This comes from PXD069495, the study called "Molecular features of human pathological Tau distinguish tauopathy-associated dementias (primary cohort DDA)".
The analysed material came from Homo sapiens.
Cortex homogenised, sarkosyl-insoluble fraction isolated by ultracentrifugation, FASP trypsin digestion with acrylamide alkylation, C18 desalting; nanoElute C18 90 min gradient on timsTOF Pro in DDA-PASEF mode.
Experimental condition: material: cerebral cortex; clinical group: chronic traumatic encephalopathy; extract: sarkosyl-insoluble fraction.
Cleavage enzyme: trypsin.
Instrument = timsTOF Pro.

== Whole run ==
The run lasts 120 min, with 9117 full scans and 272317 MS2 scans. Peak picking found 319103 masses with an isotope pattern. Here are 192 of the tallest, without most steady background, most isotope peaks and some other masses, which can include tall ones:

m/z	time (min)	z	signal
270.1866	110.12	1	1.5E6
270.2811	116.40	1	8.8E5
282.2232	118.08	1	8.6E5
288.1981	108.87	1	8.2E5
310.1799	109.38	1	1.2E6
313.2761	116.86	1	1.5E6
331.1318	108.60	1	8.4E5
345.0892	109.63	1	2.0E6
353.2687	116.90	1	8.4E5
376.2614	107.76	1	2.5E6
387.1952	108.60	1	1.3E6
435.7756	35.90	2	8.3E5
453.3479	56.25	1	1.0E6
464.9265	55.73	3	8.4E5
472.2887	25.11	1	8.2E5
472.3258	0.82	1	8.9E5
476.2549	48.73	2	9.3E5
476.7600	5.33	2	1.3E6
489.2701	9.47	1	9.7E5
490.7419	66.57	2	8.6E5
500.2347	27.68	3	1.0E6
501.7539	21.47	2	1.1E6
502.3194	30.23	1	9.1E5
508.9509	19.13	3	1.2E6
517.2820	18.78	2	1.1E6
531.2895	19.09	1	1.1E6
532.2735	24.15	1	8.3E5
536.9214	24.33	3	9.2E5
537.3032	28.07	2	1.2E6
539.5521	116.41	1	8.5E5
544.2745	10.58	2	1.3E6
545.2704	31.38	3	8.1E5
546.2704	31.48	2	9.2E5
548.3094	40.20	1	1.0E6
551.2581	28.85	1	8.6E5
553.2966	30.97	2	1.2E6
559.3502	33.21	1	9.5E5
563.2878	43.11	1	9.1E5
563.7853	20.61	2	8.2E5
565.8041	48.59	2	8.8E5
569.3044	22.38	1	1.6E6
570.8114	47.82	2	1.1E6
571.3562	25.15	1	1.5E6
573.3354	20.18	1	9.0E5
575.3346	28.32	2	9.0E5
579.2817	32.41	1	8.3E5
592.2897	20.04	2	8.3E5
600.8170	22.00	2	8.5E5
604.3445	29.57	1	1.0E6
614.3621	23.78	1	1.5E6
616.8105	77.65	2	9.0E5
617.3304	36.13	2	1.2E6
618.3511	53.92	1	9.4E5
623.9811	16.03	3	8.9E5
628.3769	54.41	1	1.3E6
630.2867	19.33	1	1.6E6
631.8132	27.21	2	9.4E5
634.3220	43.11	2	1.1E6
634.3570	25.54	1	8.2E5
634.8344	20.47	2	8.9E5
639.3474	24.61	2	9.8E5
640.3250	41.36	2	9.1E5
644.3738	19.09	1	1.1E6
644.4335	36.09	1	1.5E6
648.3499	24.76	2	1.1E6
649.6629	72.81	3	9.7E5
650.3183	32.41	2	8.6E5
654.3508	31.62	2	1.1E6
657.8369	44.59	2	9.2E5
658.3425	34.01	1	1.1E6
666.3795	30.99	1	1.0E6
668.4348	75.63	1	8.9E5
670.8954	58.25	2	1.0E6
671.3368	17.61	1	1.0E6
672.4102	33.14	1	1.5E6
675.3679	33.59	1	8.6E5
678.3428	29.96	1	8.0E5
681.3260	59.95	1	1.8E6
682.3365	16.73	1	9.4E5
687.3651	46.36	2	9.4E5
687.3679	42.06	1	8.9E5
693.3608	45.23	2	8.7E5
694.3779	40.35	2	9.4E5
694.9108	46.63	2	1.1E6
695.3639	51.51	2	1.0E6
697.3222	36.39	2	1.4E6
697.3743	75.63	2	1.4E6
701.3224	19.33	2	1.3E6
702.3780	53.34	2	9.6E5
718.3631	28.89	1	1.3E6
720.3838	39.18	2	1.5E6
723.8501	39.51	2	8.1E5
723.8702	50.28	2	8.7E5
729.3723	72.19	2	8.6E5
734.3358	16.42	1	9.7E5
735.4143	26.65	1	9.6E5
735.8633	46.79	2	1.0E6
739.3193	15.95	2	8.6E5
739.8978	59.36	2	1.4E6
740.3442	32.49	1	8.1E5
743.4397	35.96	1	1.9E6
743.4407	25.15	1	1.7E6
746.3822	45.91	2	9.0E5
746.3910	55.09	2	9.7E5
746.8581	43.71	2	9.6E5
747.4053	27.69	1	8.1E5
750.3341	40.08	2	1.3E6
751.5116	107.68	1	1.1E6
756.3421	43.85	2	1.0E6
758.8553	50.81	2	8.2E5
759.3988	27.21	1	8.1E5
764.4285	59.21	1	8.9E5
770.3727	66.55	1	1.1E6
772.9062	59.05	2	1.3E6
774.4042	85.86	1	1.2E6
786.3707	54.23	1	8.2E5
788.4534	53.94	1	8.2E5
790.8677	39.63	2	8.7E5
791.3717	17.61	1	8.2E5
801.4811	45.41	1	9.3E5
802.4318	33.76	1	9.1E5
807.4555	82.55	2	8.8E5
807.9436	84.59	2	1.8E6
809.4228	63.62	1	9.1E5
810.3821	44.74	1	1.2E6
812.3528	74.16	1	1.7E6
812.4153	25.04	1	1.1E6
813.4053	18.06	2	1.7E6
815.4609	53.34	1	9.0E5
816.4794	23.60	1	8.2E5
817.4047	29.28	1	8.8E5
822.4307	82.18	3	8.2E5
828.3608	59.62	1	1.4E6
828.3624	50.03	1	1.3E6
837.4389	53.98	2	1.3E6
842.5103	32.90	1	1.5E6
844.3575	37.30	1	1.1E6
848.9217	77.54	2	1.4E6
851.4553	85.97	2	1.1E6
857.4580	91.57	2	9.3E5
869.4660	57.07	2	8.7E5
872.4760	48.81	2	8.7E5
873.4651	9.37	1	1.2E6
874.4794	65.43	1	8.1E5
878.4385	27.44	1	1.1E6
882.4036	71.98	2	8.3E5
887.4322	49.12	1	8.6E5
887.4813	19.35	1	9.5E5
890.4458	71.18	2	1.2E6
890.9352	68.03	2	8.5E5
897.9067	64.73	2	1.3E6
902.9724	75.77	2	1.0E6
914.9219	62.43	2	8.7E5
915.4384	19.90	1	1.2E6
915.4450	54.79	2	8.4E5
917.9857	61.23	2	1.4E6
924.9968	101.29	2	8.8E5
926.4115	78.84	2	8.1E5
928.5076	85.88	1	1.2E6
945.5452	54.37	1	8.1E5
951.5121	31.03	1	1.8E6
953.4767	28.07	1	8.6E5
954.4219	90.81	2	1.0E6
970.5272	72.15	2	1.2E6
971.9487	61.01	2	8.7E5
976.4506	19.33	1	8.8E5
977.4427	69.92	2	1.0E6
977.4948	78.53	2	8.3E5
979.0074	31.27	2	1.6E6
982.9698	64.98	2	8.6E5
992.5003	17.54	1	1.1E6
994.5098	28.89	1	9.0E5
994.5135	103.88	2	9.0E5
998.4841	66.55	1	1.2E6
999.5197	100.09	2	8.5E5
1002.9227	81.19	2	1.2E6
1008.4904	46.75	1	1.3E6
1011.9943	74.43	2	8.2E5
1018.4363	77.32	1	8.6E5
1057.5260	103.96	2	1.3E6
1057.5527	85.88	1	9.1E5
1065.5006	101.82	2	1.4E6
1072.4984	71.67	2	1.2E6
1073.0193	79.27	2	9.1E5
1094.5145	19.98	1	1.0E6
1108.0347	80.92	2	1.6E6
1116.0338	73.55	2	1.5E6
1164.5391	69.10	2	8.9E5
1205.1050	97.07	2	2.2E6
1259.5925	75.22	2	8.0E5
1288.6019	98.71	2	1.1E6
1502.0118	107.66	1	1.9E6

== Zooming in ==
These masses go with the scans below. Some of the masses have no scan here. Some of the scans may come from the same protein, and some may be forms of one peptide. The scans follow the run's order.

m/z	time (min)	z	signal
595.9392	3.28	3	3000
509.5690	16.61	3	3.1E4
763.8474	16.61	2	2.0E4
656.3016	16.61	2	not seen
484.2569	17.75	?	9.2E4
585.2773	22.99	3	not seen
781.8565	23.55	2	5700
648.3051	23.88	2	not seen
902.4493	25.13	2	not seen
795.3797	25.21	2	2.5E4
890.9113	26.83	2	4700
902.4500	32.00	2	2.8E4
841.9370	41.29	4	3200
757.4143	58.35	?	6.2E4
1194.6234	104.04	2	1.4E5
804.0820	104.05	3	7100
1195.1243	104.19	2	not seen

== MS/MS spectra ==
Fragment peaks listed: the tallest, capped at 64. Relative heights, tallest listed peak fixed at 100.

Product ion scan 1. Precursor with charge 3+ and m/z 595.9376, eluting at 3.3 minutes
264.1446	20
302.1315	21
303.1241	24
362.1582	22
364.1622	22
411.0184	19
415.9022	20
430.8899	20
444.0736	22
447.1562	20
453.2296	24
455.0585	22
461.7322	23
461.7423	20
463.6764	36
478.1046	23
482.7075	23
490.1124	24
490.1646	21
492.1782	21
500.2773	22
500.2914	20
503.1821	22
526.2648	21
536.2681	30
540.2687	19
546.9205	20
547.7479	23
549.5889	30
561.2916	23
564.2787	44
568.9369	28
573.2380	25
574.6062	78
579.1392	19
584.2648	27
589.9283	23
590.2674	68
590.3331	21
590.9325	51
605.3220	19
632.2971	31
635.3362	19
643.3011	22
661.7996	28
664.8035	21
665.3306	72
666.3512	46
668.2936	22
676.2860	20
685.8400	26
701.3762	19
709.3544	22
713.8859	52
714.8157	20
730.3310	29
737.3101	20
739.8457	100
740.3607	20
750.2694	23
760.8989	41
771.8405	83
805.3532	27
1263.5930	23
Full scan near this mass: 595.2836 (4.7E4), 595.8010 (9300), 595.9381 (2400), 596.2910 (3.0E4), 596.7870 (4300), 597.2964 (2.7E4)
Ranking:
#1 DKSQM[Oxidation]EEEKTEM[Oxidation]IR - probable, 90%
Protein: 1-phosphatidylinositol 4,5-bisphosphate phosphodiesterase beta-1 (PLCB1, Q9NQ66)
Fragment assignments:
264.1446	20	unknown
302.1315	21	unknown
303.1241	24	unknown
362.1582	22	unknown
364.1622	22	unknown
411.0184	19	unknown
415.9022	20	unknown
430.8899	20	unknown
444.0736	22	unknown
447.1562	20	unknown
453.2296	24	y7-17(2+)
455.0585	22	unknown
461.7322	23	y7(2+)
461.7423	20	unknown
463.6764	36	unknown
478.1046	23	unknown
482.7075	23	unknown
490.1124	24	unknown
490.1646	21	unknown
492.1782	21	internal-SQM[Oxidation]E
500.2773	22	unknown
500.2914	20	unknown
503.1821	22	unknown
526.2648	21	y8(2+)
536.2681	30	unknown
540.2687	19	unknown
546.9205	20	unknown
547.7479	23	unknown
549.5889	30	unknown
561.2916	23	unknown
564.2787	44	y4
568.9369	28	unknown
573.2380	25	unknown
574.6062	78	p-64(3+)
579.1392	19	unknown
584.2648	27	unknown
589.9283	23	p-18(3+)
590.2674	68	p-17(3+)
590.3331	21	unknown
590.9325	51	unknown
605.3220	19	unknown
632.2971	31	unknown
635.3362	19	unknown
643.3011	22	unknown
661.7996	28	unknown
664.8035	21	unknown
665.3306	72	y5
666.3512	46	unknown
668.2936	22	unknown
676.2860	20	b11(2+)
685.8400	26	unknown
701.3762	19	unknown
709.3544	22	unknown
713.8859	52	unknown
714.8157	20	unknown
730.3310	29	unknown
737.3101	20	unknown
739.8457	100	y12-64(2+)
740.3607	20	unknown
750.2694	23	unknown
760.8989	41	unknown
771.8405	83	y12(2+)
805.3532	27	unknown
1263.5930	23	y10-64

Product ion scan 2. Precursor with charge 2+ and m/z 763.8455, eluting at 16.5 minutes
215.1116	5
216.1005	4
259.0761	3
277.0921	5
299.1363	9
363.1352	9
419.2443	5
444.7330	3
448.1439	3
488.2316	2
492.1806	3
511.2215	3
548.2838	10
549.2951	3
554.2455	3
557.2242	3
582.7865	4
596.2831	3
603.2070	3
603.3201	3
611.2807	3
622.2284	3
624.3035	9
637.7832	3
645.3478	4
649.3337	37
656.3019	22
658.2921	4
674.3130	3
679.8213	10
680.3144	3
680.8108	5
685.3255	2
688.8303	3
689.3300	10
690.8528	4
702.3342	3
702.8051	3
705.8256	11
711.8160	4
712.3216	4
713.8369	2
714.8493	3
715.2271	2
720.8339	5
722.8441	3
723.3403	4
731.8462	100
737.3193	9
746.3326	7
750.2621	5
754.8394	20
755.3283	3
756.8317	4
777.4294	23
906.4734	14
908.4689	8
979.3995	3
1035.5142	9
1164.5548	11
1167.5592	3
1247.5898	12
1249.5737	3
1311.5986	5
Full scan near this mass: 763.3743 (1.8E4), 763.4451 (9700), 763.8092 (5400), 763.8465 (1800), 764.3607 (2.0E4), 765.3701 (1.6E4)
Ranking:
#1 SQM[Oxidation]EEEKTEMIR - confident, 99%
Protein: 1-phosphatidylinositol 4,5-bisphosphate phosphodiesterase beta-1 (PLCB1, Q9NQ66)
Fragment assignments:
215.1116	5	unknown
216.1005	4	b2
259.0761	3	unknown
277.0921	5	unknown
299.1363	9	b3-64
363.1352	9	b3
419.2443	5	y3
444.7330	3	y7-18(2+)
448.1439	3	unknown
488.2316	2	unknown
492.1806	3	b4
511.2215	3	unknown
548.2838	10	y4
549.2951	3	unknown
554.2455	3	unknown
557.2242	3	b5-64
582.7865	4	y9(2+)
596.2831	3	unknown
603.2070	3	b5-18
603.3201	3	unknown
611.2807	3	unknown
622.2284	3	unknown
624.3035	9	y10-64(2+)
637.7832	3	unknown
645.3478	4	unknown
649.3337	37	y5
656.3019	22	y10(2+)
658.2921	4	unknown
674.3130	3	unknown
679.8213	10	unknown
680.3144	3	unknown
680.8108	5	unknown
685.3255	2	unknown
688.8303	3	unknown
689.3300	10	unknown
690.8528	4	unknown
702.3342	3	unknown
702.8051	3	unknown
705.8256	11	unknown
711.8160	4	y11-17(2+)
712.3216	4	y11-17(2+) 13C
713.8369	2	unknown
714.8493	3	unknown
715.2271	2	unknown
720.8339	5	unknown
722.8441	3	unknown
723.3403	4	unknown
731.8462	100	p-64(2+)
737.3193	9	unknown
746.3326	7	unknown
750.2621	5	b6
754.8394	20	p-18(2+)
755.3283	3	p-17(2+)
756.8317	4	unknown
777.4294	23	y6
906.4734	14	y7
908.4689	8	unknown
979.3995	3	b8
1035.5142	9	y8
1164.5548	11	y9
1167.5592	3	unknown
1247.5898	12	y10-64
1249.5737	3	unknown
1311.5986	5	y10

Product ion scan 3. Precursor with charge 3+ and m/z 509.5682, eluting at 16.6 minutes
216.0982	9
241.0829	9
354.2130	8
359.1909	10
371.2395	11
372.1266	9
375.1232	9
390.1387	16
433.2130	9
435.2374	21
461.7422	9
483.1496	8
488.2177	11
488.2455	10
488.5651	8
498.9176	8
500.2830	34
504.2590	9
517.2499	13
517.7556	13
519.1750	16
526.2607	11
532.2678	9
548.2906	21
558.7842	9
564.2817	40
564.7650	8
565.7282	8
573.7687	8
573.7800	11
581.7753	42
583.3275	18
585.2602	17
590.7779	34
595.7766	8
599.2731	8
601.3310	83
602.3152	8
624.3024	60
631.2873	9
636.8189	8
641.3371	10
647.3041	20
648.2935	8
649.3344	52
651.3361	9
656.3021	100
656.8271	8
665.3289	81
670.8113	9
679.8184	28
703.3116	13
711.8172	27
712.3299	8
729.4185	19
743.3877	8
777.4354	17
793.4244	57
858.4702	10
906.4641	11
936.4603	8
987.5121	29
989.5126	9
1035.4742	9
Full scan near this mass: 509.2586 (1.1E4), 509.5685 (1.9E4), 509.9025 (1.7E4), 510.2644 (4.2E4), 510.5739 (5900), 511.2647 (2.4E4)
Relative to scan 1, this peptide measures about 259.11 Da lighter. Shared peaks include scan 1's y4, y5, y7(2+) and y8(2+).
Ranking:
#1 SQMEEEKTEM[Oxidation]IR - confident, 99%
Protein: 1-phosphatidylinositol 4,5-bisphosphate phosphodiesterase beta-1 (PLCB1, Q9NQ66)
Fragment assignments:
216.0982	9	b2
241.0829	9	unknown
354.2130	8	unknown
359.1909	10	internal-EKT
371.2395	11	y3-64
372.1266	9	unknown
375.1232	9	unknown
390.1387	16	unknown
433.2130	9	unknown
435.2374	21	y3
461.7422	9	y7(2+)
483.1496	8	unknown
488.2177	11	unknown
488.2455	10	unknown
488.5651	8	unknown
498.9176	8	unknown
500.2830	34	y4-64
504.2590	9	unknown
517.2499	13	y8-18(2+)
517.7556	13	y8-18(2+) 13C
519.1750	16	internal-MEEE
526.2607	11	y8(2+)
532.2678	9	unknown
548.2906	21	unknown
558.7842	9	y9-64(2+)
564.2817	40	y4
564.7650	8	unknown
565.7282	8	unknown
573.7687	8	unknown
573.7800	11	unknown
581.7753	42	y9-18(2+)
583.3275	18	unknown
585.2602	17	unknown
590.7779	34	y9(2+)
595.7766	8	unknown
599.2731	8	unknown
601.3310	83	y5-64
602.3152	8	unknown
624.3024	60	y10-64(2+)
631.2873	9	unknown
636.8189	8	unknown
641.3371	10	unknown
647.3041	20	y10-18(2+)
648.2935	8	y5-17
649.3344	52	unknown
651.3361	9	unknown
656.3021	100	y10(2+)
656.8271	8	unknown
665.3289	81	y5
670.8113	9	unknown
679.8184	28	unknown
703.3116	13	unknown
711.8172	27	y11-17(2+)
712.3299	8	unknown
729.4185	19	unknown
743.3877	8	unknown
777.4354	17	unknown
793.4244	57	y6
858.4702	10	y7-64
906.4641	11	unknown
936.4603	8	unknown
987.5121	29	y8-64
989.5126	9	unknown
1035.4742	9	unknown

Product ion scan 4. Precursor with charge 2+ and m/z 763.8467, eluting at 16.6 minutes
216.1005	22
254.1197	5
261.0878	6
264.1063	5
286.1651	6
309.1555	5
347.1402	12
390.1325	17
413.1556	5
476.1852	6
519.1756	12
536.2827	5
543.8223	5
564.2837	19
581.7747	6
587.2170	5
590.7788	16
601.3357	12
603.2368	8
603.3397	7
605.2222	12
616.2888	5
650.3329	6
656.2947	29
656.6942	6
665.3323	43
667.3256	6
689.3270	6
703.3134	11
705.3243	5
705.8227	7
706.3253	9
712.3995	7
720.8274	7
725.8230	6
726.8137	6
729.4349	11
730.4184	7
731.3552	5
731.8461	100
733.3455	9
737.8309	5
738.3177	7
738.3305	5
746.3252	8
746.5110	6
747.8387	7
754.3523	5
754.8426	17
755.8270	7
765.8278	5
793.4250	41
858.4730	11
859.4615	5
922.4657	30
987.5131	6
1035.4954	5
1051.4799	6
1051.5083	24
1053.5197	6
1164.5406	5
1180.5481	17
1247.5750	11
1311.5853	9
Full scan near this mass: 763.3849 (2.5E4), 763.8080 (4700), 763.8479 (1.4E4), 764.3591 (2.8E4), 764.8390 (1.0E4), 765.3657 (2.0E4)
Same precursor as scan 2 and at about the same time. A modification may sit on another residue here, which would move the fragments between the two sites. Shared peaks include that scan's b2, y10 and y10(2+).
Ranking:
#1 SQMEEEKTEM[Oxidation]IR - confident, 99%
Protein: 1-phosphatidylinositol 4,5-bisphosphate phosphodiesterase beta-1 (PLCB1, Q9NQ66)
Fragment assignments:
216.1005	22	b2
254.1197	5	unknown
261.0878	6	internal-ME
264.1063	5	unknown
286.1651	6	unknown
309.1555	5	unknown
347.1402	12	b3
390.1325	17	internal-MEE
413.1556	5	unknown
476.1852	6	b4
519.1756	12	internal-MEEE
536.2827	5	unknown
543.8223	5	unknown
564.2837	19	y4
581.7747	6	y9-18(2+)
587.2170	5	b5-18
590.7788	16	y9(2+)
601.3357	12	unknown
603.2368	8	unknown
603.3397	7	unknown
605.2222	12	b5
616.2888	5	unknown
650.3329	6	unknown
656.2947	29	y10(2+)
656.6942	6	unknown
665.3323	43	y5
667.3256	6	unknown
689.3270	6	unknown
703.3134	11	unknown
705.3243	5	unknown
705.8227	7	unknown
706.3253	9	unknown
712.3995	7	unknown
720.8274	7	unknown
725.8230	6	unknown
726.8137	6	unknown
729.4349	11	unknown
730.4184	7	unknown
731.3552	5	unknown
731.8461	100	p-64(2+)
733.3455	9	unknown
737.8309	5	unknown
738.3177	7	unknown
738.3305	5	unknown
746.3252	8	unknown
746.5110	6	unknown
747.8387	7	unknown
754.3523	5	unknown
754.8426	17	p-18(2+)
755.8270	7	unknown
765.8278	5	unknown
793.4250	41	y6
858.4730	11	y7-64
859.4615	5	unknown
922.4657	30	y7
987.5131	6	y8-64
1035.4954	5	unknown
1051.4799	6	unknown
1051.5083	24	y8
1053.5197	6	unknown
1164.5406	5	unknown
1180.5481	17	y9
1247.5750	11	unknown
1311.5853	9	y10

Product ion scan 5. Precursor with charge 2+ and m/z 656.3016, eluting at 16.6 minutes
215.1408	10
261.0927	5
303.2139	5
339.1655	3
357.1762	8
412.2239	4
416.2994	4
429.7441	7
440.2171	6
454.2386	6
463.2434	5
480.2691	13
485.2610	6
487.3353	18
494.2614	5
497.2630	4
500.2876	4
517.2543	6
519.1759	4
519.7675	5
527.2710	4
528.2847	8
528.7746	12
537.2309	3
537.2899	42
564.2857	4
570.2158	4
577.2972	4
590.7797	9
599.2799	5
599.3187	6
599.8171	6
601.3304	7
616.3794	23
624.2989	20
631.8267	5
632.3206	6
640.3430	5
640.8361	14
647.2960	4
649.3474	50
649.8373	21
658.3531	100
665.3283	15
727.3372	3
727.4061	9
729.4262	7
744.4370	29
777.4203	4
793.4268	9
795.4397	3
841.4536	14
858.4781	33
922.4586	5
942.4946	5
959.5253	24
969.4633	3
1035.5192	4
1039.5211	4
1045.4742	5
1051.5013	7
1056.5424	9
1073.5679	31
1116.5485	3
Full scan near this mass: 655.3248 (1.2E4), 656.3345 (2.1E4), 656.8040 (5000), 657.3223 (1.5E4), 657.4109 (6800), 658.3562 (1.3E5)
Compared with scan 4, this peptide measures about 215.09 Da lighter. The peaks in common include scan 4's y4, y5, y6, y7, y8 and y9(2+). Moved by the same mass: scan 4's b4 to 261.0927 (b2 here).
Ranking:
#1 MEEEKTEM[Oxidation]IR - probable, 90%
Protein: 1-phosphatidylinositol 4,5-bisphosphate phosphodiesterase beta-1 (PLCB1, Q9NQ66)
Fragment assignments:
215.1408	10	unknown
261.0927	5	b2
303.2139	5	unknown
339.1655	3	unknown
357.1762	8	unknown
412.2239	4	unknown
416.2994	4	unknown
429.7441	7	unknown
440.2171	6	unknown
454.2386	6	unknown
463.2434	5	unknown
480.2691	13	unknown
485.2610	6	unknown
487.3353	18	unknown
494.2614	5	unknown
497.2630	4	unknown
500.2876	4	unknown
517.2543	6	y8-18(2+)
519.1759	4	b4
519.7675	5	unknown
527.2710	4	unknown
528.2847	8	unknown
528.7746	12	unknown
537.2309	3	unknown
537.2899	42	unknown
564.2857	4	y4
570.2158	4	unknown
577.2972	4	unknown
590.7797	9	y9(2+)
599.2799	5	unknown
599.3187	6	unknown
599.8171	6	unknown
601.3304	7	y5-64
616.3794	23	unknown
624.2989	20	p-64(2+)
631.8267	5	unknown
632.3206	6	unknown
640.3430	5	unknown
640.8361	14	unknown
647.2960	4	p-18(2+)
649.3474	50	unknown
649.8373	21	unknown
658.3531	100	unknown
665.3283	15	y5
727.3372	3	unknown
727.4061	9	unknown
729.4262	7	y6-64
744.4370	29	unknown
777.4203	4	unknown
793.4268	9	y6
795.4397	3	unknown
841.4536	14	unknown
858.4781	33	unknown
922.4586	5	y7
942.4946	5	unknown
959.5253	24	unknown
969.4633	3	unknown
1035.5192	4	unknown
1039.5211	4	unknown
1045.4742	5	unknown
1051.5013	7	y8
1056.5424	9	unknown
1073.5679	31	unknown
1116.5485	3	y9-64

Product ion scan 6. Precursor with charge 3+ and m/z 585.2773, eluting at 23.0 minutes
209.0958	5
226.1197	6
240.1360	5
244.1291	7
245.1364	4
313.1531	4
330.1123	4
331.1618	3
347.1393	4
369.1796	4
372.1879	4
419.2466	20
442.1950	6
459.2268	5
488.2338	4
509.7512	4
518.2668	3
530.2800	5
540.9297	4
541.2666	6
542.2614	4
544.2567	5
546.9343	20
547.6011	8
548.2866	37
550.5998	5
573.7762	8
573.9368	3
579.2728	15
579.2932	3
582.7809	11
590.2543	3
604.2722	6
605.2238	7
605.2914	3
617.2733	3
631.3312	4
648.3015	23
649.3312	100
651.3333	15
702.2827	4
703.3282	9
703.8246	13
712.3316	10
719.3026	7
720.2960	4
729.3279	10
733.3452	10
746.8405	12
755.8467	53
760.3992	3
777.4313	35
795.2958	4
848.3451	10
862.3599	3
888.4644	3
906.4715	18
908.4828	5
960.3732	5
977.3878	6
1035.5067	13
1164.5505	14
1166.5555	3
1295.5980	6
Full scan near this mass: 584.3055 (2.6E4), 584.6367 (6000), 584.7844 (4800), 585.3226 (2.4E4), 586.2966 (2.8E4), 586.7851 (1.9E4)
Compared with scan 2, the neutral mass is about 227.13 Da heavier. The peaks in common include that scan's y3, y4, y5, y6, y7, y8, y9 and y9(2+). Shifted by that mass: scan 2's b3 to 590.2543 (b5 here), b4 to 719.3026 (b6 here), b6 to 977.3878 (b8 here).
Ranking:
#1 DKSQMEEEKTEMIR - confident, 99%
Protein: 1-phosphatidylinositol 4,5-bisphosphate phosphodiesterase beta-1 (PLCB1, Q9NQ66)
Fragment assignments:
209.0958	5	unknown
226.1197	6	b2-18
240.1360	5	unknown
244.1291	7	b2
245.1364	4	unknown
313.1531	4	b3-18
330.1123	4	unknown
331.1618	3	b3
347.1393	4	internal-SQM
369.1796	4	unknown
372.1879	4	unknown
419.2466	20	y3
442.1950	6	b4-17
459.2268	5	unknown
488.2338	4	internal-EEKT
509.7512	4	y8-17(2+)
518.2668	3	unknown
530.2800	5	y4-18
540.9297	4	unknown
541.2666	6	unknown
542.2614	4	unknown
544.2567	5	unknown
546.9343	20	y13(3+)
547.6011	8	unknown
548.2866	37	y4
550.5998	5	unknown
573.7762	8	y9-18(2+)
573.9368	3	unknown
579.2728	15	p-18(3+)
579.2932	3	unknown
582.7809	11	y9(2+)
590.2543	3	b5
604.2722	6	unknown
605.2238	7	unknown
605.2914	3	unknown
617.2733	3	unknown
631.3312	4	unknown
648.3015	23	y10(2+)
649.3312	100	y5
651.3333	15	unknown
702.2827	4	b6-17
703.3282	9	y11-18(2+)
703.8246	13	y11-17(2+)
712.3316	10	y11(2+)
719.3026	7	b6
720.2960	4	unknown
729.3279	10	unknown
733.3452	10	unknown
746.8405	12	y12-18(2+)
755.8467	53	y12(2+)
760.3992	3	y6-17
777.4313	35	y6
795.2958	4	unknown
848.3451	10	b7
862.3599	3	unknown
888.4644	3	y7-18
906.4715	18	y7
908.4828	5	unknown
960.3732	5	unknown
977.3878	6	b8
1035.5067	13	y8
1164.5505	14	y9
1166.5555	3	unknown
1295.5980	6	y10

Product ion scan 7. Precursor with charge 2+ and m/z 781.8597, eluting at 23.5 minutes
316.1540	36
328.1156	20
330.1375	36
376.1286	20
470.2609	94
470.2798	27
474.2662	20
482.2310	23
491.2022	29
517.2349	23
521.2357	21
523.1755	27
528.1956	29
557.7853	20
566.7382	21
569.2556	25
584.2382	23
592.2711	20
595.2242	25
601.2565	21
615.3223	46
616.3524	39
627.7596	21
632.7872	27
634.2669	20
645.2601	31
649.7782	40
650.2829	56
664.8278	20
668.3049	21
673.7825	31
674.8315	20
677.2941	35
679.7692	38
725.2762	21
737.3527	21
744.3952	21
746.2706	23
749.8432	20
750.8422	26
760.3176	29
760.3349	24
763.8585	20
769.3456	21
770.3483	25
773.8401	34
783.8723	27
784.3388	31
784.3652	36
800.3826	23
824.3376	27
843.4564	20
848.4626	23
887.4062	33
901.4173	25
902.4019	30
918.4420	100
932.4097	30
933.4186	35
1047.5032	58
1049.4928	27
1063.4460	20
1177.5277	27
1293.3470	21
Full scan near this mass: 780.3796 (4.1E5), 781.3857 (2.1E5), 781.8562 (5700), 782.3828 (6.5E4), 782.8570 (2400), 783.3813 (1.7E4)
Ranking:
#1 TDVAEEC[Propionamide]QNNQLK - likely, 70%
Protein: 1-phosphatidylinositol 4,5-bisphosphate phosphodiesterase beta-1 (PLCB1, Q9NQ66), if the peptide is right
Fragment assignments:
316.1540	36	b3
328.1156	20	unknown
330.1375	36	unknown
376.1286	20	unknown
470.2609	94	unknown
470.2798	27	unknown
474.2662	20	unknown
482.2310	23	unknown
491.2022	29	unknown
517.2349	23	unknown
521.2357	21	unknown
523.1755	27	unknown
528.1956	29	unknown
557.7853	20	unknown
566.7382	21	unknown
569.2556	25	unknown
584.2382	23	unknown
592.2711	20	unknown
595.2242	25	unknown
601.2565	21	unknown
615.3223	46	unknown
616.3524	39	y5
627.7596	21	unknown
632.7872	27	unknown
634.2669	20	unknown
645.2601	31	b6
649.7782	40	unknown
650.2829	56	unknown
664.8278	20	y11-18(2+)
668.3049	21	unknown
673.7825	31	unknown
674.8315	20	unknown
677.2941	35	unknown
679.7692	38	unknown
725.2762	21	unknown
737.3527	21	unknown
744.3952	21	y6
746.2706	23	unknown
749.8432	20	unknown
750.8422	26	unknown
760.3176	29	unknown
760.3349	24	unknown
763.8585	20	unknown
769.3456	21	unknown
770.3483	25	unknown
773.8401	34	unknown
783.8723	27	unknown
784.3388	31	unknown
784.3652	36	unknown
800.3826	23	unknown
824.3376	27	unknown
843.4564	20	unknown
848.4626	23	unknown
887.4062	33	unknown
901.4173	25	y7-17
902.4019	30	unknown
918.4420	100	y7
932.4097	30	unknown
933.4186	35	unknown
1047.5032	58	y8
1049.4928	27	unknown
1063.4460	20	unknown
1177.5277	27	unknown
1293.3470	21	unknown

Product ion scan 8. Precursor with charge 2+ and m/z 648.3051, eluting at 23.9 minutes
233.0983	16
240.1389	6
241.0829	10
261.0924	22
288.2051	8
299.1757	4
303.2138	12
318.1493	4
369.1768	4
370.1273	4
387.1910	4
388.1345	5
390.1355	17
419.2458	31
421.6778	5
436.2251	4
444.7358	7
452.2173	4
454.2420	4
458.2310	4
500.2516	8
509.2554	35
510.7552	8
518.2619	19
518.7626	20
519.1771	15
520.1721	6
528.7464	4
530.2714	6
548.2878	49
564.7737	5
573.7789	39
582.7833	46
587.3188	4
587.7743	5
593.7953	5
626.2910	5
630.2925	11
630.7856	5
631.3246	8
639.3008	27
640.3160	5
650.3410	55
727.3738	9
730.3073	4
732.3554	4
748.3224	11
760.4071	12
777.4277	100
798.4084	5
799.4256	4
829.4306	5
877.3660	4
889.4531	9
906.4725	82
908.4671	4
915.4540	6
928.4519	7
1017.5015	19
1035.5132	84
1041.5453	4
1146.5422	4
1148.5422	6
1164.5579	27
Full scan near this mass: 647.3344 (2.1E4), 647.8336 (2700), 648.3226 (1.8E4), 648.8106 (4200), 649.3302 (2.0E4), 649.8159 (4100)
Compared with scan 5, the neutral mass is about 15.99 Da lighter. Recurring here: that scan's b2 and b4. Shifted by that mass, divided by the ion's charge: that scan's y4 to 548.2878, y6 to 777.4277, y7 to 906.4725, y8 to 1035.5132, y9(2+) to 582.7833.
Ranking:
#1 MEEEKTEMIR - confident, 99%
Protein: 1-phosphatidylinositol 4,5-bisphosphate phosphodiesterase beta-1 (PLCB1, Q9NQ66)
Fragment assignments:
233.0983	16	a2
240.1389	6	unknown
241.0829	10	unknown
261.0924	22	b2
288.2051	8	y2
299.1757	4	unknown
303.2138	12	unknown
318.1493	4	unknown
369.1768	4	internal-EEK-18
370.1273	4	internal-EEE-18
387.1910	4	internal-EEK
388.1345	5	internal-EEE
390.1355	17	b3
419.2458	31	y3
421.6778	5	unknown
436.2251	4	unknown
444.7358	7	y7-18(2+)
452.2173	4	unknown
454.2420	4	unknown
458.2310	4	unknown
500.2516	8	unknown
509.2554	35	y8-18(2+)
510.7552	8	unknown
518.2619	19	y8(2+)
518.7626	20	y8(2+) 13C
519.1771	15	b4
520.1721	6	unknown
528.7464	4	unknown
530.2714	6	y4-18
548.2878	49	y4
564.7737	5	unknown
573.7789	39	y9-18(2+)
582.7833	46	y9(2+)
587.3188	4	unknown
587.7743	5	unknown
593.7953	5	unknown
626.2910	5	unknown
630.2925	11	unknown
630.7856	5	unknown
631.3246	8	y5-18
639.3008	27	p-18(2+)
640.3160	5	unknown
650.3410	55	unknown
727.3738	9	unknown
730.3073	4	b6-18
732.3554	4	unknown
748.3224	11	b6
760.4071	12	y6-17
777.4277	100	y6
798.4084	5	unknown
799.4256	4	unknown
829.4306	5	unknown
877.3660	4	b7
889.4531	9	y7-17
906.4725	82	y7
908.4671	4	unknown
915.4540	6	unknown
928.4519	7	unknown
1017.5015	19	y8-18
1035.5132	84	y8
1041.5453	4	unknown
1146.5422	4	y9-18
1148.5422	6	unknown
1164.5579	27	y9

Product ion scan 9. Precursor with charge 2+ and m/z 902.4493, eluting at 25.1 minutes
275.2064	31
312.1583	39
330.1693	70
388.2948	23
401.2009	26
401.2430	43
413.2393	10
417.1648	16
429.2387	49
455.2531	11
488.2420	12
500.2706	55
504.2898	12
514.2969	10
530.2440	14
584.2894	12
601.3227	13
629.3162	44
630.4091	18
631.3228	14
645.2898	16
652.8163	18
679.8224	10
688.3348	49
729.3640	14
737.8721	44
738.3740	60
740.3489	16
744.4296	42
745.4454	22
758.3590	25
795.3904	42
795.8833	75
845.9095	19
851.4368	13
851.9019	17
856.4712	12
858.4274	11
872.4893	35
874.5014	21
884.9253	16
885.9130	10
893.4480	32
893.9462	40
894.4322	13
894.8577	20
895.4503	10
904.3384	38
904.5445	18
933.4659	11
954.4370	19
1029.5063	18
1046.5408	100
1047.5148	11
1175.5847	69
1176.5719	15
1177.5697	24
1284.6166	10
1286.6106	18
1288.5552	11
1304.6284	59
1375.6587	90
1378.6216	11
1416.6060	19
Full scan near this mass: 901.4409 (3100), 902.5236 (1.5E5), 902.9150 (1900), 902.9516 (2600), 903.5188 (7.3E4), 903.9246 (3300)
Ranking:
#1 LTDVAEEC[Propionamide]QNNQLKK - confident, 99%
Protein: 1-phosphatidylinositol 4,5-bisphosphate phosphodiesterase beta-1 (PLCB1, Q9NQ66)
Fragment assignments:
275.2064	31	y2
312.1583	39	b3-18
330.1693	70	b3
388.2948	23	y3
401.2009	26	unknown
401.2430	43	a4
413.2393	10	unknown
417.1648	16	unknown
429.2387	49	b4
455.2531	11	unknown
488.2420	12	unknown
500.2706	55	b5
504.2898	12	unknown
514.2969	10	unknown
530.2440	14	unknown
584.2894	12	unknown
601.3227	13	a6
629.3162	44	b6
630.4091	18	unknown
631.3228	14	unknown
645.2898	16	unknown
652.8163	18	y10(2+)
679.8224	10	y11-17(2+)
688.3348	49	y11(2+)
729.3640	14	y12-17(2+)
737.8721	44	y12(2+)
738.3740	60	y12(2+) 13C
740.3489	16	b7-18
744.4296	42	y6
745.4454	22	unknown
758.3590	25	b7
795.3904	42	y13(2+)
795.8833	75	unknown
845.9095	19	y14(2+)
851.4368	13	unknown
851.9019	17	unknown
856.4712	12	unknown
858.4274	11	unknown
872.4893	35	y7
874.5014	21	unknown
884.9253	16	unknown
885.9130	10	unknown
893.4480	32	p-18(2+)
893.9462	40	p-17(2+)
894.4322	13	unknown
894.8577	20	unknown
895.4503	10	unknown
904.3384	38	unknown
904.5445	18	unknown
933.4659	11	unknown
954.4370	19	unknown
1029.5063	18	y8-17
1046.5408	100	y8
1047.5148	11	unknown
1175.5847	69	y9
1176.5719	15	unknown
1177.5697	24	unknown
1284.6166	10	unknown
1286.6106	18	y10-18
1288.5552	11	b11
1304.6284	59	y10
1375.6587	90	y11
1378.6216	11	unknown
1416.6060	19	b12

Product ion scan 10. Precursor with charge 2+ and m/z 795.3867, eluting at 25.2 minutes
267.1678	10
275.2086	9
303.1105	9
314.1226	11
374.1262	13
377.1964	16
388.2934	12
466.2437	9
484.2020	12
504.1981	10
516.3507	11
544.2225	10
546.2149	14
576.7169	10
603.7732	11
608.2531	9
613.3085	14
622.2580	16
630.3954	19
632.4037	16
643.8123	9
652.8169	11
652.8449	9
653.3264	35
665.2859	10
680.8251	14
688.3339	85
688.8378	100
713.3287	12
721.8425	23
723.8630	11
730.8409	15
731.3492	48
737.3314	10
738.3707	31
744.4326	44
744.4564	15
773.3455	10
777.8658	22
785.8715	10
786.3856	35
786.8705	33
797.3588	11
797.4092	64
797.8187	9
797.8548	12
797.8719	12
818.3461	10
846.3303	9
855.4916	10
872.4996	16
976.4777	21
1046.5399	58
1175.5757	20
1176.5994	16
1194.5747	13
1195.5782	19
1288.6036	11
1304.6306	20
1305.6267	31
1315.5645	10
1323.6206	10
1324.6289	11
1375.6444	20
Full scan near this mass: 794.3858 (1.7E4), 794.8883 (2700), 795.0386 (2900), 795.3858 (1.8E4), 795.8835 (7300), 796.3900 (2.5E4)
Relative to scan 9, the neutral mass is about 214.13 Da lighter. Shared peaks include scan 9's y6, y7, y8, y9, y10, y10(2+), y11 and y11(2+). Moved by the same mass: that scan's b7 to 544.2225 (b5 here).
Ranking:
#1 DVAEEC[Propionamide]QNNQLKK - confident, 99%
Protein: 1-phosphatidylinositol 4,5-bisphosphate phosphodiesterase beta-1 (PLCB1, Q9NQ66)
Fragment assignments:
267.1678	10	unknown
275.2086	9	y2
303.1105	9	unknown
314.1226	11	unknown
374.1262	13	unknown
377.1964	16	unknown
388.2934	12	y3
466.2437	9	unknown
484.2020	12	unknown
504.1981	10	unknown
516.3507	11	y4
544.2225	10	b5
546.2149	14	unknown
576.7169	10	unknown
603.7732	11	unknown
608.2531	9	unknown
613.3085	14	unknown
622.2580	16	unknown
630.3954	19	y5
632.4037	16	unknown
643.8123	9	y10-18(2+)
652.8169	11	y10(2+)
652.8449	9	unknown
653.3264	35	unknown
665.2859	10	unknown
680.8251	14	unknown
688.3339	85	y11(2+)
688.8378	100	y11(2+) 13C
713.3287	12	b12-18(2+)
721.8425	23	unknown
723.8630	11	unknown
730.8409	15	unknown
731.3492	48	unknown
737.3314	10	unknown
738.3707	31	unknown
744.4326	44	y6
744.4564	15	unknown
773.3455	10	unknown
777.8658	22	unknown
785.8715	10	unknown
786.3856	35	p-18(2+)
786.8705	33	p-17(2+)
797.3588	11	unknown
797.4092	64	unknown
797.8187	9	unknown
797.8548	12	unknown
797.8719	12	unknown
818.3461	10	unknown
846.3303	9	b7
855.4916	10	unknown
872.4996	16	y7
976.4777	21	unknown
1046.5399	58	y8
1175.5757	20	y9
1176.5994	16	unknown
1194.5747	13	unknown
1195.5782	19	unknown
1288.6036	11	unknown
1304.6306	20	y10
1305.6267	31	y10 13C
1315.5645	10	b11
1323.6206	10	unknown
1324.6289	11	unknown
1375.6444	20	y11

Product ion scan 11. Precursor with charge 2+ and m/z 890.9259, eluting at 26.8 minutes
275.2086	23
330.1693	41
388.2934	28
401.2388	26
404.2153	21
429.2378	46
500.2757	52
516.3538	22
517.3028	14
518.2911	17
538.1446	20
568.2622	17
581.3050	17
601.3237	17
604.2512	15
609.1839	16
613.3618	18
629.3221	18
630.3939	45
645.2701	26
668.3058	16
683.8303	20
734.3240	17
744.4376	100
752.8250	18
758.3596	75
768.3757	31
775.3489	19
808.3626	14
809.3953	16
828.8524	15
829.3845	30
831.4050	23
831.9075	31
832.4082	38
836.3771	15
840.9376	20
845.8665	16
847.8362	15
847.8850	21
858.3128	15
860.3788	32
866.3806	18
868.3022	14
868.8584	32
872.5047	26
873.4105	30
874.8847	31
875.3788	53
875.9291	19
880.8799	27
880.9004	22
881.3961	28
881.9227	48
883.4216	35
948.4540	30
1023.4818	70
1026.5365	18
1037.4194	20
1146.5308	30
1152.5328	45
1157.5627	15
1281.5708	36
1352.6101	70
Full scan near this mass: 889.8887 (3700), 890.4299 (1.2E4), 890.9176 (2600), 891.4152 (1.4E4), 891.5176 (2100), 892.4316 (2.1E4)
Relative to scan 9, the neutral mass is about 23.05 Da lighter. Shared peaks include scan 9's b4, b5, b6, b7, y2, y3, y6 and y7. Shifted by that mass: scan 9's y8 to 1023.4818, y9 to 1152.5328, y10 to 1281.5708, y11 to 1352.6101.
Ranking:
#1 LTDVAEEC[Trioxidation]QNNQLKK - probable, 90%
Protein: 1-phosphatidylinositol 4,5-bisphosphate phosphodiesterase beta-1 (PLCB1, Q9NQ66)
Fragment assignments:
275.2086	23	y2
330.1693	41	b3
388.2934	28	y3
401.2388	26	a4
404.2153	21	unknown
429.2378	46	b4
500.2757	52	b5
516.3538	22	y4
517.3028	14	unknown
518.2911	17	unknown
538.1446	20	internal-EEC[Trioxidation]Q
568.2622	17	y9-17(2+)
581.3050	17	unknown
601.3237	17	a6
604.2512	15	unknown
609.1839	16	unknown
613.3618	18	y5-17
629.3221	18	b6
630.3939	45	y5
645.2701	26	unknown
668.3058	16	y11-17(2+)
683.8303	20	unknown
734.3240	17	unknown
744.4376	100	y6
752.8250	18	unknown
758.3596	75	b7
768.3757	31	unknown
775.3489	19	y13-17(2+)
808.3626	14	unknown
809.3953	16	unknown
828.8524	15	unknown
829.3845	30	unknown
831.4050	23	unknown
831.9075	31	unknown
832.4082	38	unknown
836.3771	15	unknown
840.9376	20	unknown
845.8665	16	unknown
847.8362	15	unknown
847.8850	21	unknown
858.3128	15	unknown
860.3788	32	unknown
866.3806	18	unknown
868.3022	14	unknown
868.8584	32	unknown
872.5047	26	y7
873.4105	30	unknown
874.8847	31	unknown
875.3788	53	unknown
875.9291	19	unknown
880.8799	27	unknown
880.9004	22	unknown
881.3961	28	unknown
881.9227	48	p-18(2+)
883.4216	35	unknown
948.4540	30	unknown
1023.4818	70	y8
1026.5365	18	unknown
1037.4194	20	b9
1146.5308	30	unknown
1152.5328	45	y9
1157.5627	15	unknown
1281.5708	36	y10
1352.6101	70	y11

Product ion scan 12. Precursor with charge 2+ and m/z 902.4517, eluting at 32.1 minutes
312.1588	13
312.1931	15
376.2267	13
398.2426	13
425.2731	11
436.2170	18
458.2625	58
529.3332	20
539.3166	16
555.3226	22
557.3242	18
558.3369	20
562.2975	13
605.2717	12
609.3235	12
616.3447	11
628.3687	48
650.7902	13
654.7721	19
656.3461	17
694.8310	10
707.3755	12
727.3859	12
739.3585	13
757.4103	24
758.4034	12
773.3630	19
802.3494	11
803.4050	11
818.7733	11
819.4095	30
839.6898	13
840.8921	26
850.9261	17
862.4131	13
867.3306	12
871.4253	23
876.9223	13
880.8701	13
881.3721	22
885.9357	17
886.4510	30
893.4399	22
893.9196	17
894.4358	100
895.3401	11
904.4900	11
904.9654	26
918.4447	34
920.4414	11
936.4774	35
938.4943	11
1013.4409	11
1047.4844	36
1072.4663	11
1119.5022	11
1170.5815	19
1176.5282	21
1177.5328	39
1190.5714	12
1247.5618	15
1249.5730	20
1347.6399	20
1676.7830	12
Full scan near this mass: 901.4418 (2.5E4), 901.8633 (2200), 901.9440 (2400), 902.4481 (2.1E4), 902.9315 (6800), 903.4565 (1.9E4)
Ranking:
#1 KLTDVAEEC[Propionamide]QNNQLK - probable, 90%
Protein: 1-phosphatidylinositol 4,5-bisphosphate phosphodiesterase beta-1 (PLCB1, Q9NQ66)
Fragment assignments:
312.1588	13	unknown
312.1931	15	unknown
376.2267	13	unknown
398.2426	13	unknown
425.2731	11	unknown
436.2170	18	unknown
458.2625	58	b4
529.3332	20	a5
539.3166	16	b5-18
555.3226	22	unknown
557.3242	18	b5
558.3369	20	unknown
562.2975	13	unknown
605.2717	12	unknown
609.3235	12	unknown
616.3447	11	y5
628.3687	48	b6
650.7902	13	unknown
654.7721	19	unknown
656.3461	17	unknown
694.8310	10	unknown
707.3755	12	unknown
727.3859	12	y6-17
739.3585	13	unknown
757.4103	24	b7
758.4034	12	unknown
773.3630	19	unknown
802.3494	11	unknown
803.4050	11	unknown
818.7733	11	unknown
819.4095	30	unknown
839.6898	13	unknown
840.8921	26	unknown
850.9261	17	unknown
862.4131	13	unknown
867.3306	12	unknown
871.4253	23	unknown
876.9223	13	unknown
880.8701	13	unknown
881.3721	22	unknown
885.9357	17	unknown
886.4510	30	b8
893.4399	22	p-18(2+)
893.9196	17	p-17(2+)
894.4358	100	unknown
895.3401	11	unknown
904.4900	11	unknown
904.9654	26	unknown
918.4447	34	y7
920.4414	11	unknown
936.4774	35	unknown
938.4943	11	unknown
1013.4409	11	unknown
1047.4844	36	y8
1072.4663	11	unknown
1119.5022	11	unknown
1170.5815	19	unknown
1176.5282	21	y9
1177.5328	39	unknown
1190.5714	12	unknown
1247.5618	15	y10
1249.5730	20	unknown
1347.6399	20	unknown
1676.7830	12	unknown

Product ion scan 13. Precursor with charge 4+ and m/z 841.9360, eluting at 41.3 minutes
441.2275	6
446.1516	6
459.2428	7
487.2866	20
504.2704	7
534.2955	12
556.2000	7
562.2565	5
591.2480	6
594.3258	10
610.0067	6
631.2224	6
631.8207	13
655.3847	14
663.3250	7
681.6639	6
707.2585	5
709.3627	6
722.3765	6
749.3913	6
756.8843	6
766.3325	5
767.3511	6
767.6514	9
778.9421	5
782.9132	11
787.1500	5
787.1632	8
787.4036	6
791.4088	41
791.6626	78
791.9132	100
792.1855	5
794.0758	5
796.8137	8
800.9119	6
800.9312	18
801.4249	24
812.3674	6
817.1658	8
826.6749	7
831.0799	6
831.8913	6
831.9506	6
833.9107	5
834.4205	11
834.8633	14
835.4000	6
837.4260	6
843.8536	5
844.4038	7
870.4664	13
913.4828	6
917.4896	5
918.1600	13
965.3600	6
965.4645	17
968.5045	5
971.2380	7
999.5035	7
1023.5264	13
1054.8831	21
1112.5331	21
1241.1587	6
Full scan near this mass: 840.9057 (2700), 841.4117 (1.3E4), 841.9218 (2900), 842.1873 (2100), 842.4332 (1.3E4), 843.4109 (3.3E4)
Ranking:
#1 TTPAEN[Deamidated]GVNHTTTLTPKPPSQALHSQPAPGSVK - possible, 60%
#2 TTPAENGVN[Deamidated]HTTTLTPKPPSQALHSQPAPGSVK - unlikely, 10%
Protein: 1-phosphatidylinositol 4,5-bisphosphate phosphodiesterase beta-1 (PLCB1, Q9NQ66), if the peptide is right
Fragment assignments (best match):
441.2275	6	unknown
446.1516	6	unknown
459.2428	7	unknown
487.2866	20	y5
504.2704	7	y10(2+)
534.2955	12	y16(3+)
556.2000	7	unknown
562.2565	5	b11(2+)
591.2480	6	unknown
594.3258	10	internal-PPSQAL
610.0067	6	unknown
631.2224	6	unknown
631.8207	13	unknown
655.3847	14	y7
663.3250	7	unknown
681.6639	6	unknown
707.2585	5	unknown
709.3627	6	unknown
722.3765	6	unknown
749.3913	6	unknown
756.8843	6	unknown
766.3325	5	unknown
767.3511	6	unknown
767.6514	9	unknown
778.9421	5	unknown
782.9132	11	unknown
787.1500	5	unknown
787.1632	8	unknown
787.4036	6	unknown
791.4088	41	y31(4+)
791.6626	78	y31(4+) 13C
791.9132	100	y16-18(2+)
792.1855	5	unknown
794.0758	5	unknown
796.8137	8	unknown
800.9119	6	unknown
800.9312	18	y16(2+)
801.4249	24	unknown
812.3674	6	unknown
817.1658	8	unknown
826.6749	7	unknown
831.0799	6	unknown
831.8913	6	unknown
831.9506	6	unknown
833.9107	5	unknown
834.4205	11	unknown
834.8633	14	unknown
835.4000	6	unknown
837.4260	6	p-18(4+)
843.8536	5	unknown
844.4038	7	unknown
870.4664	13	y9
913.4828	6	y18(2+)
917.4896	5	y27(3+)
918.1600	13	unknown
965.3600	6	unknown
965.4645	17	unknown
968.5045	5	unknown
971.2380	7	unknown
999.5035	7	unknown
1023.5264	13	b20(2+)
1054.8831	21	y31(3+)
1112.5331	21	unknown
1241.1587	6	unknown

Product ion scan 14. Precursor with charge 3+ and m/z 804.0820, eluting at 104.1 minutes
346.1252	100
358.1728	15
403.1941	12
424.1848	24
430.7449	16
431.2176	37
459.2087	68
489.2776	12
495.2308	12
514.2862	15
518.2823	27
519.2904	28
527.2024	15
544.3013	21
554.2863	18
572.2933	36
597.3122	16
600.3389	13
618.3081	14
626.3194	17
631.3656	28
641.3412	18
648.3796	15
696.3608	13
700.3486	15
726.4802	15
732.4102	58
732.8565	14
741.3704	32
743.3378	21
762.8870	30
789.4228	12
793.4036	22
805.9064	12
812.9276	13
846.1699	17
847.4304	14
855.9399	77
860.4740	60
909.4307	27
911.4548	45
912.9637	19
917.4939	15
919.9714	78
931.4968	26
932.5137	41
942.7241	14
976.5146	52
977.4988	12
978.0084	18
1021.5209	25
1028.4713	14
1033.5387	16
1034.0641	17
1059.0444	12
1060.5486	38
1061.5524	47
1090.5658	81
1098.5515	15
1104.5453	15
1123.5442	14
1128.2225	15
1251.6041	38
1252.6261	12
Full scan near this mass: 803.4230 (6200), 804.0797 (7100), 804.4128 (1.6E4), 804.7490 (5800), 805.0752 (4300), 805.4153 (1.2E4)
Ranking:
#1 TEDLIQSVLTEVEAQTIEELK, carrying a sodium ion in place of a proton (+21.982 Da) at an undetermined site - probable, 90%
Protein: 1-phosphatidylinositol 4,5-bisphosphate phosphodiesterase beta-1 (PLCB1, Q9NQ66)
Fragment assignments:
346.1252	100	b3
358.1728	15	unknown
403.1941	12	unknown
424.1848	24	unknown
430.7449	16	y7(2+)
431.2176	37	unknown
459.2087	68	b4
489.2776	12	unknown
495.2308	12	unknown
514.2862	15	unknown
518.2823	27	y4
519.2904	28	unknown
527.2024	15	unknown
544.3013	21	a5
554.2863	18	b5-18
572.2933	36	b5
597.3122	16	unknown
600.3389	13	unknown
618.3081	14	unknown
626.3194	17	unknown
631.3656	28	y5
641.3412	18	unknown
648.3796	15	unknown
696.3608	13	unknown
700.3486	15	b6
726.4802	15	unknown
732.4102	58	y6
732.8565	14	unknown
741.3704	32	unknown
743.3378	21	unknown
762.8870	30	y13(2+)
789.4228	12	unknown
793.4036	22	unknown
805.9064	12	unknown
812.9276	13	unknown
846.1699	17	unknown
847.4304	14	y15-17(2+)
855.9399	77	y15(2+)
860.4740	60	y7
909.4307	27	unknown
911.4548	45	y16-17(2+)
912.9637	19	unknown
917.4939	15	unknown
919.9714	78	y16(2+)
931.4968	26	y8
932.5137	41	unknown
942.7241	14	unknown
976.5146	52	y17(2+)
977.4988	12	unknown
978.0084	18	unknown
1021.5209	25	unknown
1028.4713	14	unknown
1033.5387	16	unknown
1034.0641	17	unknown
1059.0444	12	unknown
1060.5486	38	y9
1061.5524	47	y9 13C
1090.5658	81	y19(2+)
1098.5515	15	unknown
1104.5453	15	unknown
1123.5442	14	unknown
1128.2225	15	unknown
1251.6041	38	b11
1252.6261	12	unknown

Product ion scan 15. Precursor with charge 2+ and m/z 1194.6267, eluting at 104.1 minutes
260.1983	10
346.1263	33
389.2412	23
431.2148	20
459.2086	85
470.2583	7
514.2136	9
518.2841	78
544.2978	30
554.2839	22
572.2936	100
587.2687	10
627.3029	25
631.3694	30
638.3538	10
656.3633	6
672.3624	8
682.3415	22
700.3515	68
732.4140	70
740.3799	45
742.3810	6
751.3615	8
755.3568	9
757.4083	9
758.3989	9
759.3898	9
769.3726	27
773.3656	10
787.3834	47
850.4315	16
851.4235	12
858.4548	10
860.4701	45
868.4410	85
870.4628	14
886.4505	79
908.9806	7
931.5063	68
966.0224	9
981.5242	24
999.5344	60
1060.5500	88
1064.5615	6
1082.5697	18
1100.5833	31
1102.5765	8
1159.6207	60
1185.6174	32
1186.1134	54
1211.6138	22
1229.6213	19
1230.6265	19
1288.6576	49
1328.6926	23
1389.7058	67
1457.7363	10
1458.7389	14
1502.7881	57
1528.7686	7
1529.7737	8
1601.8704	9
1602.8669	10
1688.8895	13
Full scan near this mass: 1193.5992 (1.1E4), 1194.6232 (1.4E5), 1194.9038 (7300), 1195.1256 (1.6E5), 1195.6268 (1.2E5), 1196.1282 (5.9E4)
Compared with scan 14, this peptide measures about 21.99 Da lighter. Shared peaks include that scan's b5, b6, y4, y5, y6, y7, y8 and y9. Moved by the same mass, divided by the ion's charge: scan 14's b11 to 1229.6213, y16(2+) to 908.9806.
Ranking:
#1 TEDLIQSVLTEVEAQTIEELK - confident, 99%
Protein: 1-phosphatidylinositol 4,5-bisphosphate phosphodiesterase beta-1 (PLCB1, Q9NQ66)
Fragment assignments:
260.1983	10	y2
346.1263	33	b3
389.2412	23	y3
431.2148	20	a4
459.2086	85	b4
470.2583	7	internal-DLIQ
514.2136	9	unknown
518.2841	78	y4
544.2978	30	a5
554.2839	22	b5-18
572.2936	100	b5
587.2687	10	unknown
627.3029	25	unknown
631.3694	30	y5
638.3538	10	unknown
656.3633	6	unknown
672.3624	8	unknown
682.3415	22	b6-18
700.3515	68	b6
732.4140	70	y6
740.3799	45	unknown
742.3810	6	unknown
751.3615	8	unknown
755.3568	9	unknown
757.4083	9	unknown
758.3989	9	unknown
759.3898	9	a7
769.3726	27	b7-18
773.3656	10	unknown
787.3834	47	b7
850.4315	16	unknown
851.4235	12	unknown
858.4548	10	a8
860.4701	45	y7
868.4410	85	b8-18
870.4628	14	unknown
886.4505	79	b8
908.9806	7	y16(2+)
931.5063	68	y8
966.0224	9	unknown
981.5242	24	b9-18
999.5344	60	b9
1060.5500	88	y9
1064.5615	6	unknown
1082.5697	18	b10-18
1100.5833	31	b10
1102.5765	8	unknown
1159.6207	60	y10
1185.6174	32	p-18(2+)
1186.1134	54	p-17(2+)
1211.6138	22	b11-18
1229.6213	19	b11
1230.6265	19	b11 13C
1288.6576	49	y11
1328.6926	23	b12
1389.7058	67	y12
1457.7363	10	b13
1458.7389	14	b13 13C
1502.7881	57	y13
1528.7686	7	b14
1529.7737	8	b14 13C
1601.8704	9	y14
1602.8669	10	y14 13C
1688.8895	13	y15

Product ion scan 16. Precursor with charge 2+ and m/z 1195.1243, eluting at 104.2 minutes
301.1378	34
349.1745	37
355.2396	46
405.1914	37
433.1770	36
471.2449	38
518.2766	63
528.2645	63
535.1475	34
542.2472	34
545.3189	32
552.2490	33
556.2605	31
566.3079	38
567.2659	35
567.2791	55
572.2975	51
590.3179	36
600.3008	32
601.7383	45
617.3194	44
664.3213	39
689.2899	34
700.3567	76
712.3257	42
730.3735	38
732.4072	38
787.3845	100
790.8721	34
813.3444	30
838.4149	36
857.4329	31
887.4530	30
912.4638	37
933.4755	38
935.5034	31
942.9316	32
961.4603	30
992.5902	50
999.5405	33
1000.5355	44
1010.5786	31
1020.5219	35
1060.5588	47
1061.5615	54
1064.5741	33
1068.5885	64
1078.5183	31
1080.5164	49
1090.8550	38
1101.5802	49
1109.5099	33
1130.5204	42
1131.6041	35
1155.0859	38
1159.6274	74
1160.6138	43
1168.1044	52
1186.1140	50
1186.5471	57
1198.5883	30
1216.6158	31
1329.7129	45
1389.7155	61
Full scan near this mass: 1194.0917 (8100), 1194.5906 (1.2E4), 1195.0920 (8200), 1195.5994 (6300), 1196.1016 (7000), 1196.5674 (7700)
Ranking:
#1 TEDLIQSVLTEVEAQTIEELK isolated at M+1 - possible, 55%
Protein: 1-phosphatidylinositol 4,5-bisphosphate phosphodiesterase beta-1 (PLCB1, Q9NQ66), if the peptide is right
Fragment assignments:
301.1378	34	unknown
349.1745	37	unknown
355.2396	46	unknown
405.1914	37	unknown
433.1770	36	unknown
471.2449	38	internal-EDLI
518.2766	63	y4
528.2645	63	unknown
535.1475	34	unknown
542.2472	34	unknown
545.3189	32	unknown
552.2490	33	unknown
556.2605	31	unknown
566.3079	38	unknown
567.2659	35	unknown
567.2791	55	unknown
572.2975	51	b5
590.3179	36	unknown
600.3008	32	unknown
601.7383	45	unknown
617.3194	44	unknown
664.3213	39	unknown
689.2899	34	unknown
700.3567	76	b6
712.3257	42	unknown
730.3735	38	unknown
732.4072	38	y6
787.3845	100	b7
790.8721	34	unknown
813.3444	30	unknown
838.4149	36	unknown
857.4329	31	unknown
887.4530	30	unknown
912.4638	37	unknown
933.4755	38	unknown
935.5034	31	unknown
942.9316	32	unknown
961.4603	30	unknown
992.5902	50	unknown
999.5405	33	b9
1000.5355	44	b9 13C
1010.5786	31	unknown
1020.5219	35	unknown
1060.5588	47	y9
1061.5615	54	y9 13C
1064.5741	33	unknown
1068.5885	64	unknown
1078.5183	31	unknown
1080.5164	49	unknown
1090.8550	38	unknown
1101.5802	49	unknown
1109.5099	33	unknown
1130.5204	42	unknown
1131.6041	35	unknown
1155.0859	38	unknown
1159.6274	74	y10
1160.6138	43	unknown
1168.1044	52	unknown
1186.1140	50	p-17(2+)
1186.5471	57	unknown
1198.5883	30	unknown
1216.6158	31	unknown
1329.7129	45	unknown
1389.7155	61	y12

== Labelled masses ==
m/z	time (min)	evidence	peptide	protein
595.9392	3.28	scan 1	DKSQM[Oxidation]EEEKTEM[Oxidation]IR	PLCB1
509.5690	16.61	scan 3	SQMEEEKTEM[Oxidation]IR	PLCB1
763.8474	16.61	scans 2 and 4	SQM[Oxidation]EEEKTEMIR	PLCB1
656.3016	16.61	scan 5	MEEEKTEM[Oxidation]IR	PLCB1
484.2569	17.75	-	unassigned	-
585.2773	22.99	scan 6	DKSQMEEEKTEMIR	PLCB1
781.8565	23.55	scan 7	TDVAEEC[Propionamide]QNNQLK (uncertain)	PLCB1, if the peptide is right
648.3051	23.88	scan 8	MEEEKTEMIR	PLCB1
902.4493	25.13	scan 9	LTDVAEEC[Propionamide]QNNQLKK	PLCB1
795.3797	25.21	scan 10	DVAEEC[Propionamide]QNNQLKK	PLCB1
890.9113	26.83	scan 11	LTDVAEEC[Trioxidation]QNNQLKK	PLCB1
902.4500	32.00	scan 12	KLTDVAEEC[Propionamide]QNNQLK	PLCB1
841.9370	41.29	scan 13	TTPAEN[Deamidated]GVNHTTTLTPKPPSQALHSQPAPGSVK (uncertain)	PLCB1, if the peptide is right
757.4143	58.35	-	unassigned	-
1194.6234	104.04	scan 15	TEDLIQSVLTEVEAQTIEELK	PLCB1
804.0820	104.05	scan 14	TEDLIQSVLTEVEAQTIEELK and a sodium ion in place of a proton (+21.982 Da), position not fixed by the fragments	PLCB1
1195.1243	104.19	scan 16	TEDLIQSVLTEVEAQTIEELK isolated at M+1 (uncertain)	PLCB1, if the peptide is right

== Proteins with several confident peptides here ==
- Scans 1, 2, 3, 4, 5, 6, 8, 9, 10, 11, 12, 14 and 15: 7 peptides of 1-phosphatidylinositol 4,5-bisphosphate phosphodiesterase beta-1 (PLCB1, Q9NQ66). These scans cover residues 894-914, 1041-1056 and 1087-1100 of its 1216 residues. Scans 7, 13 and 16 may belong here too.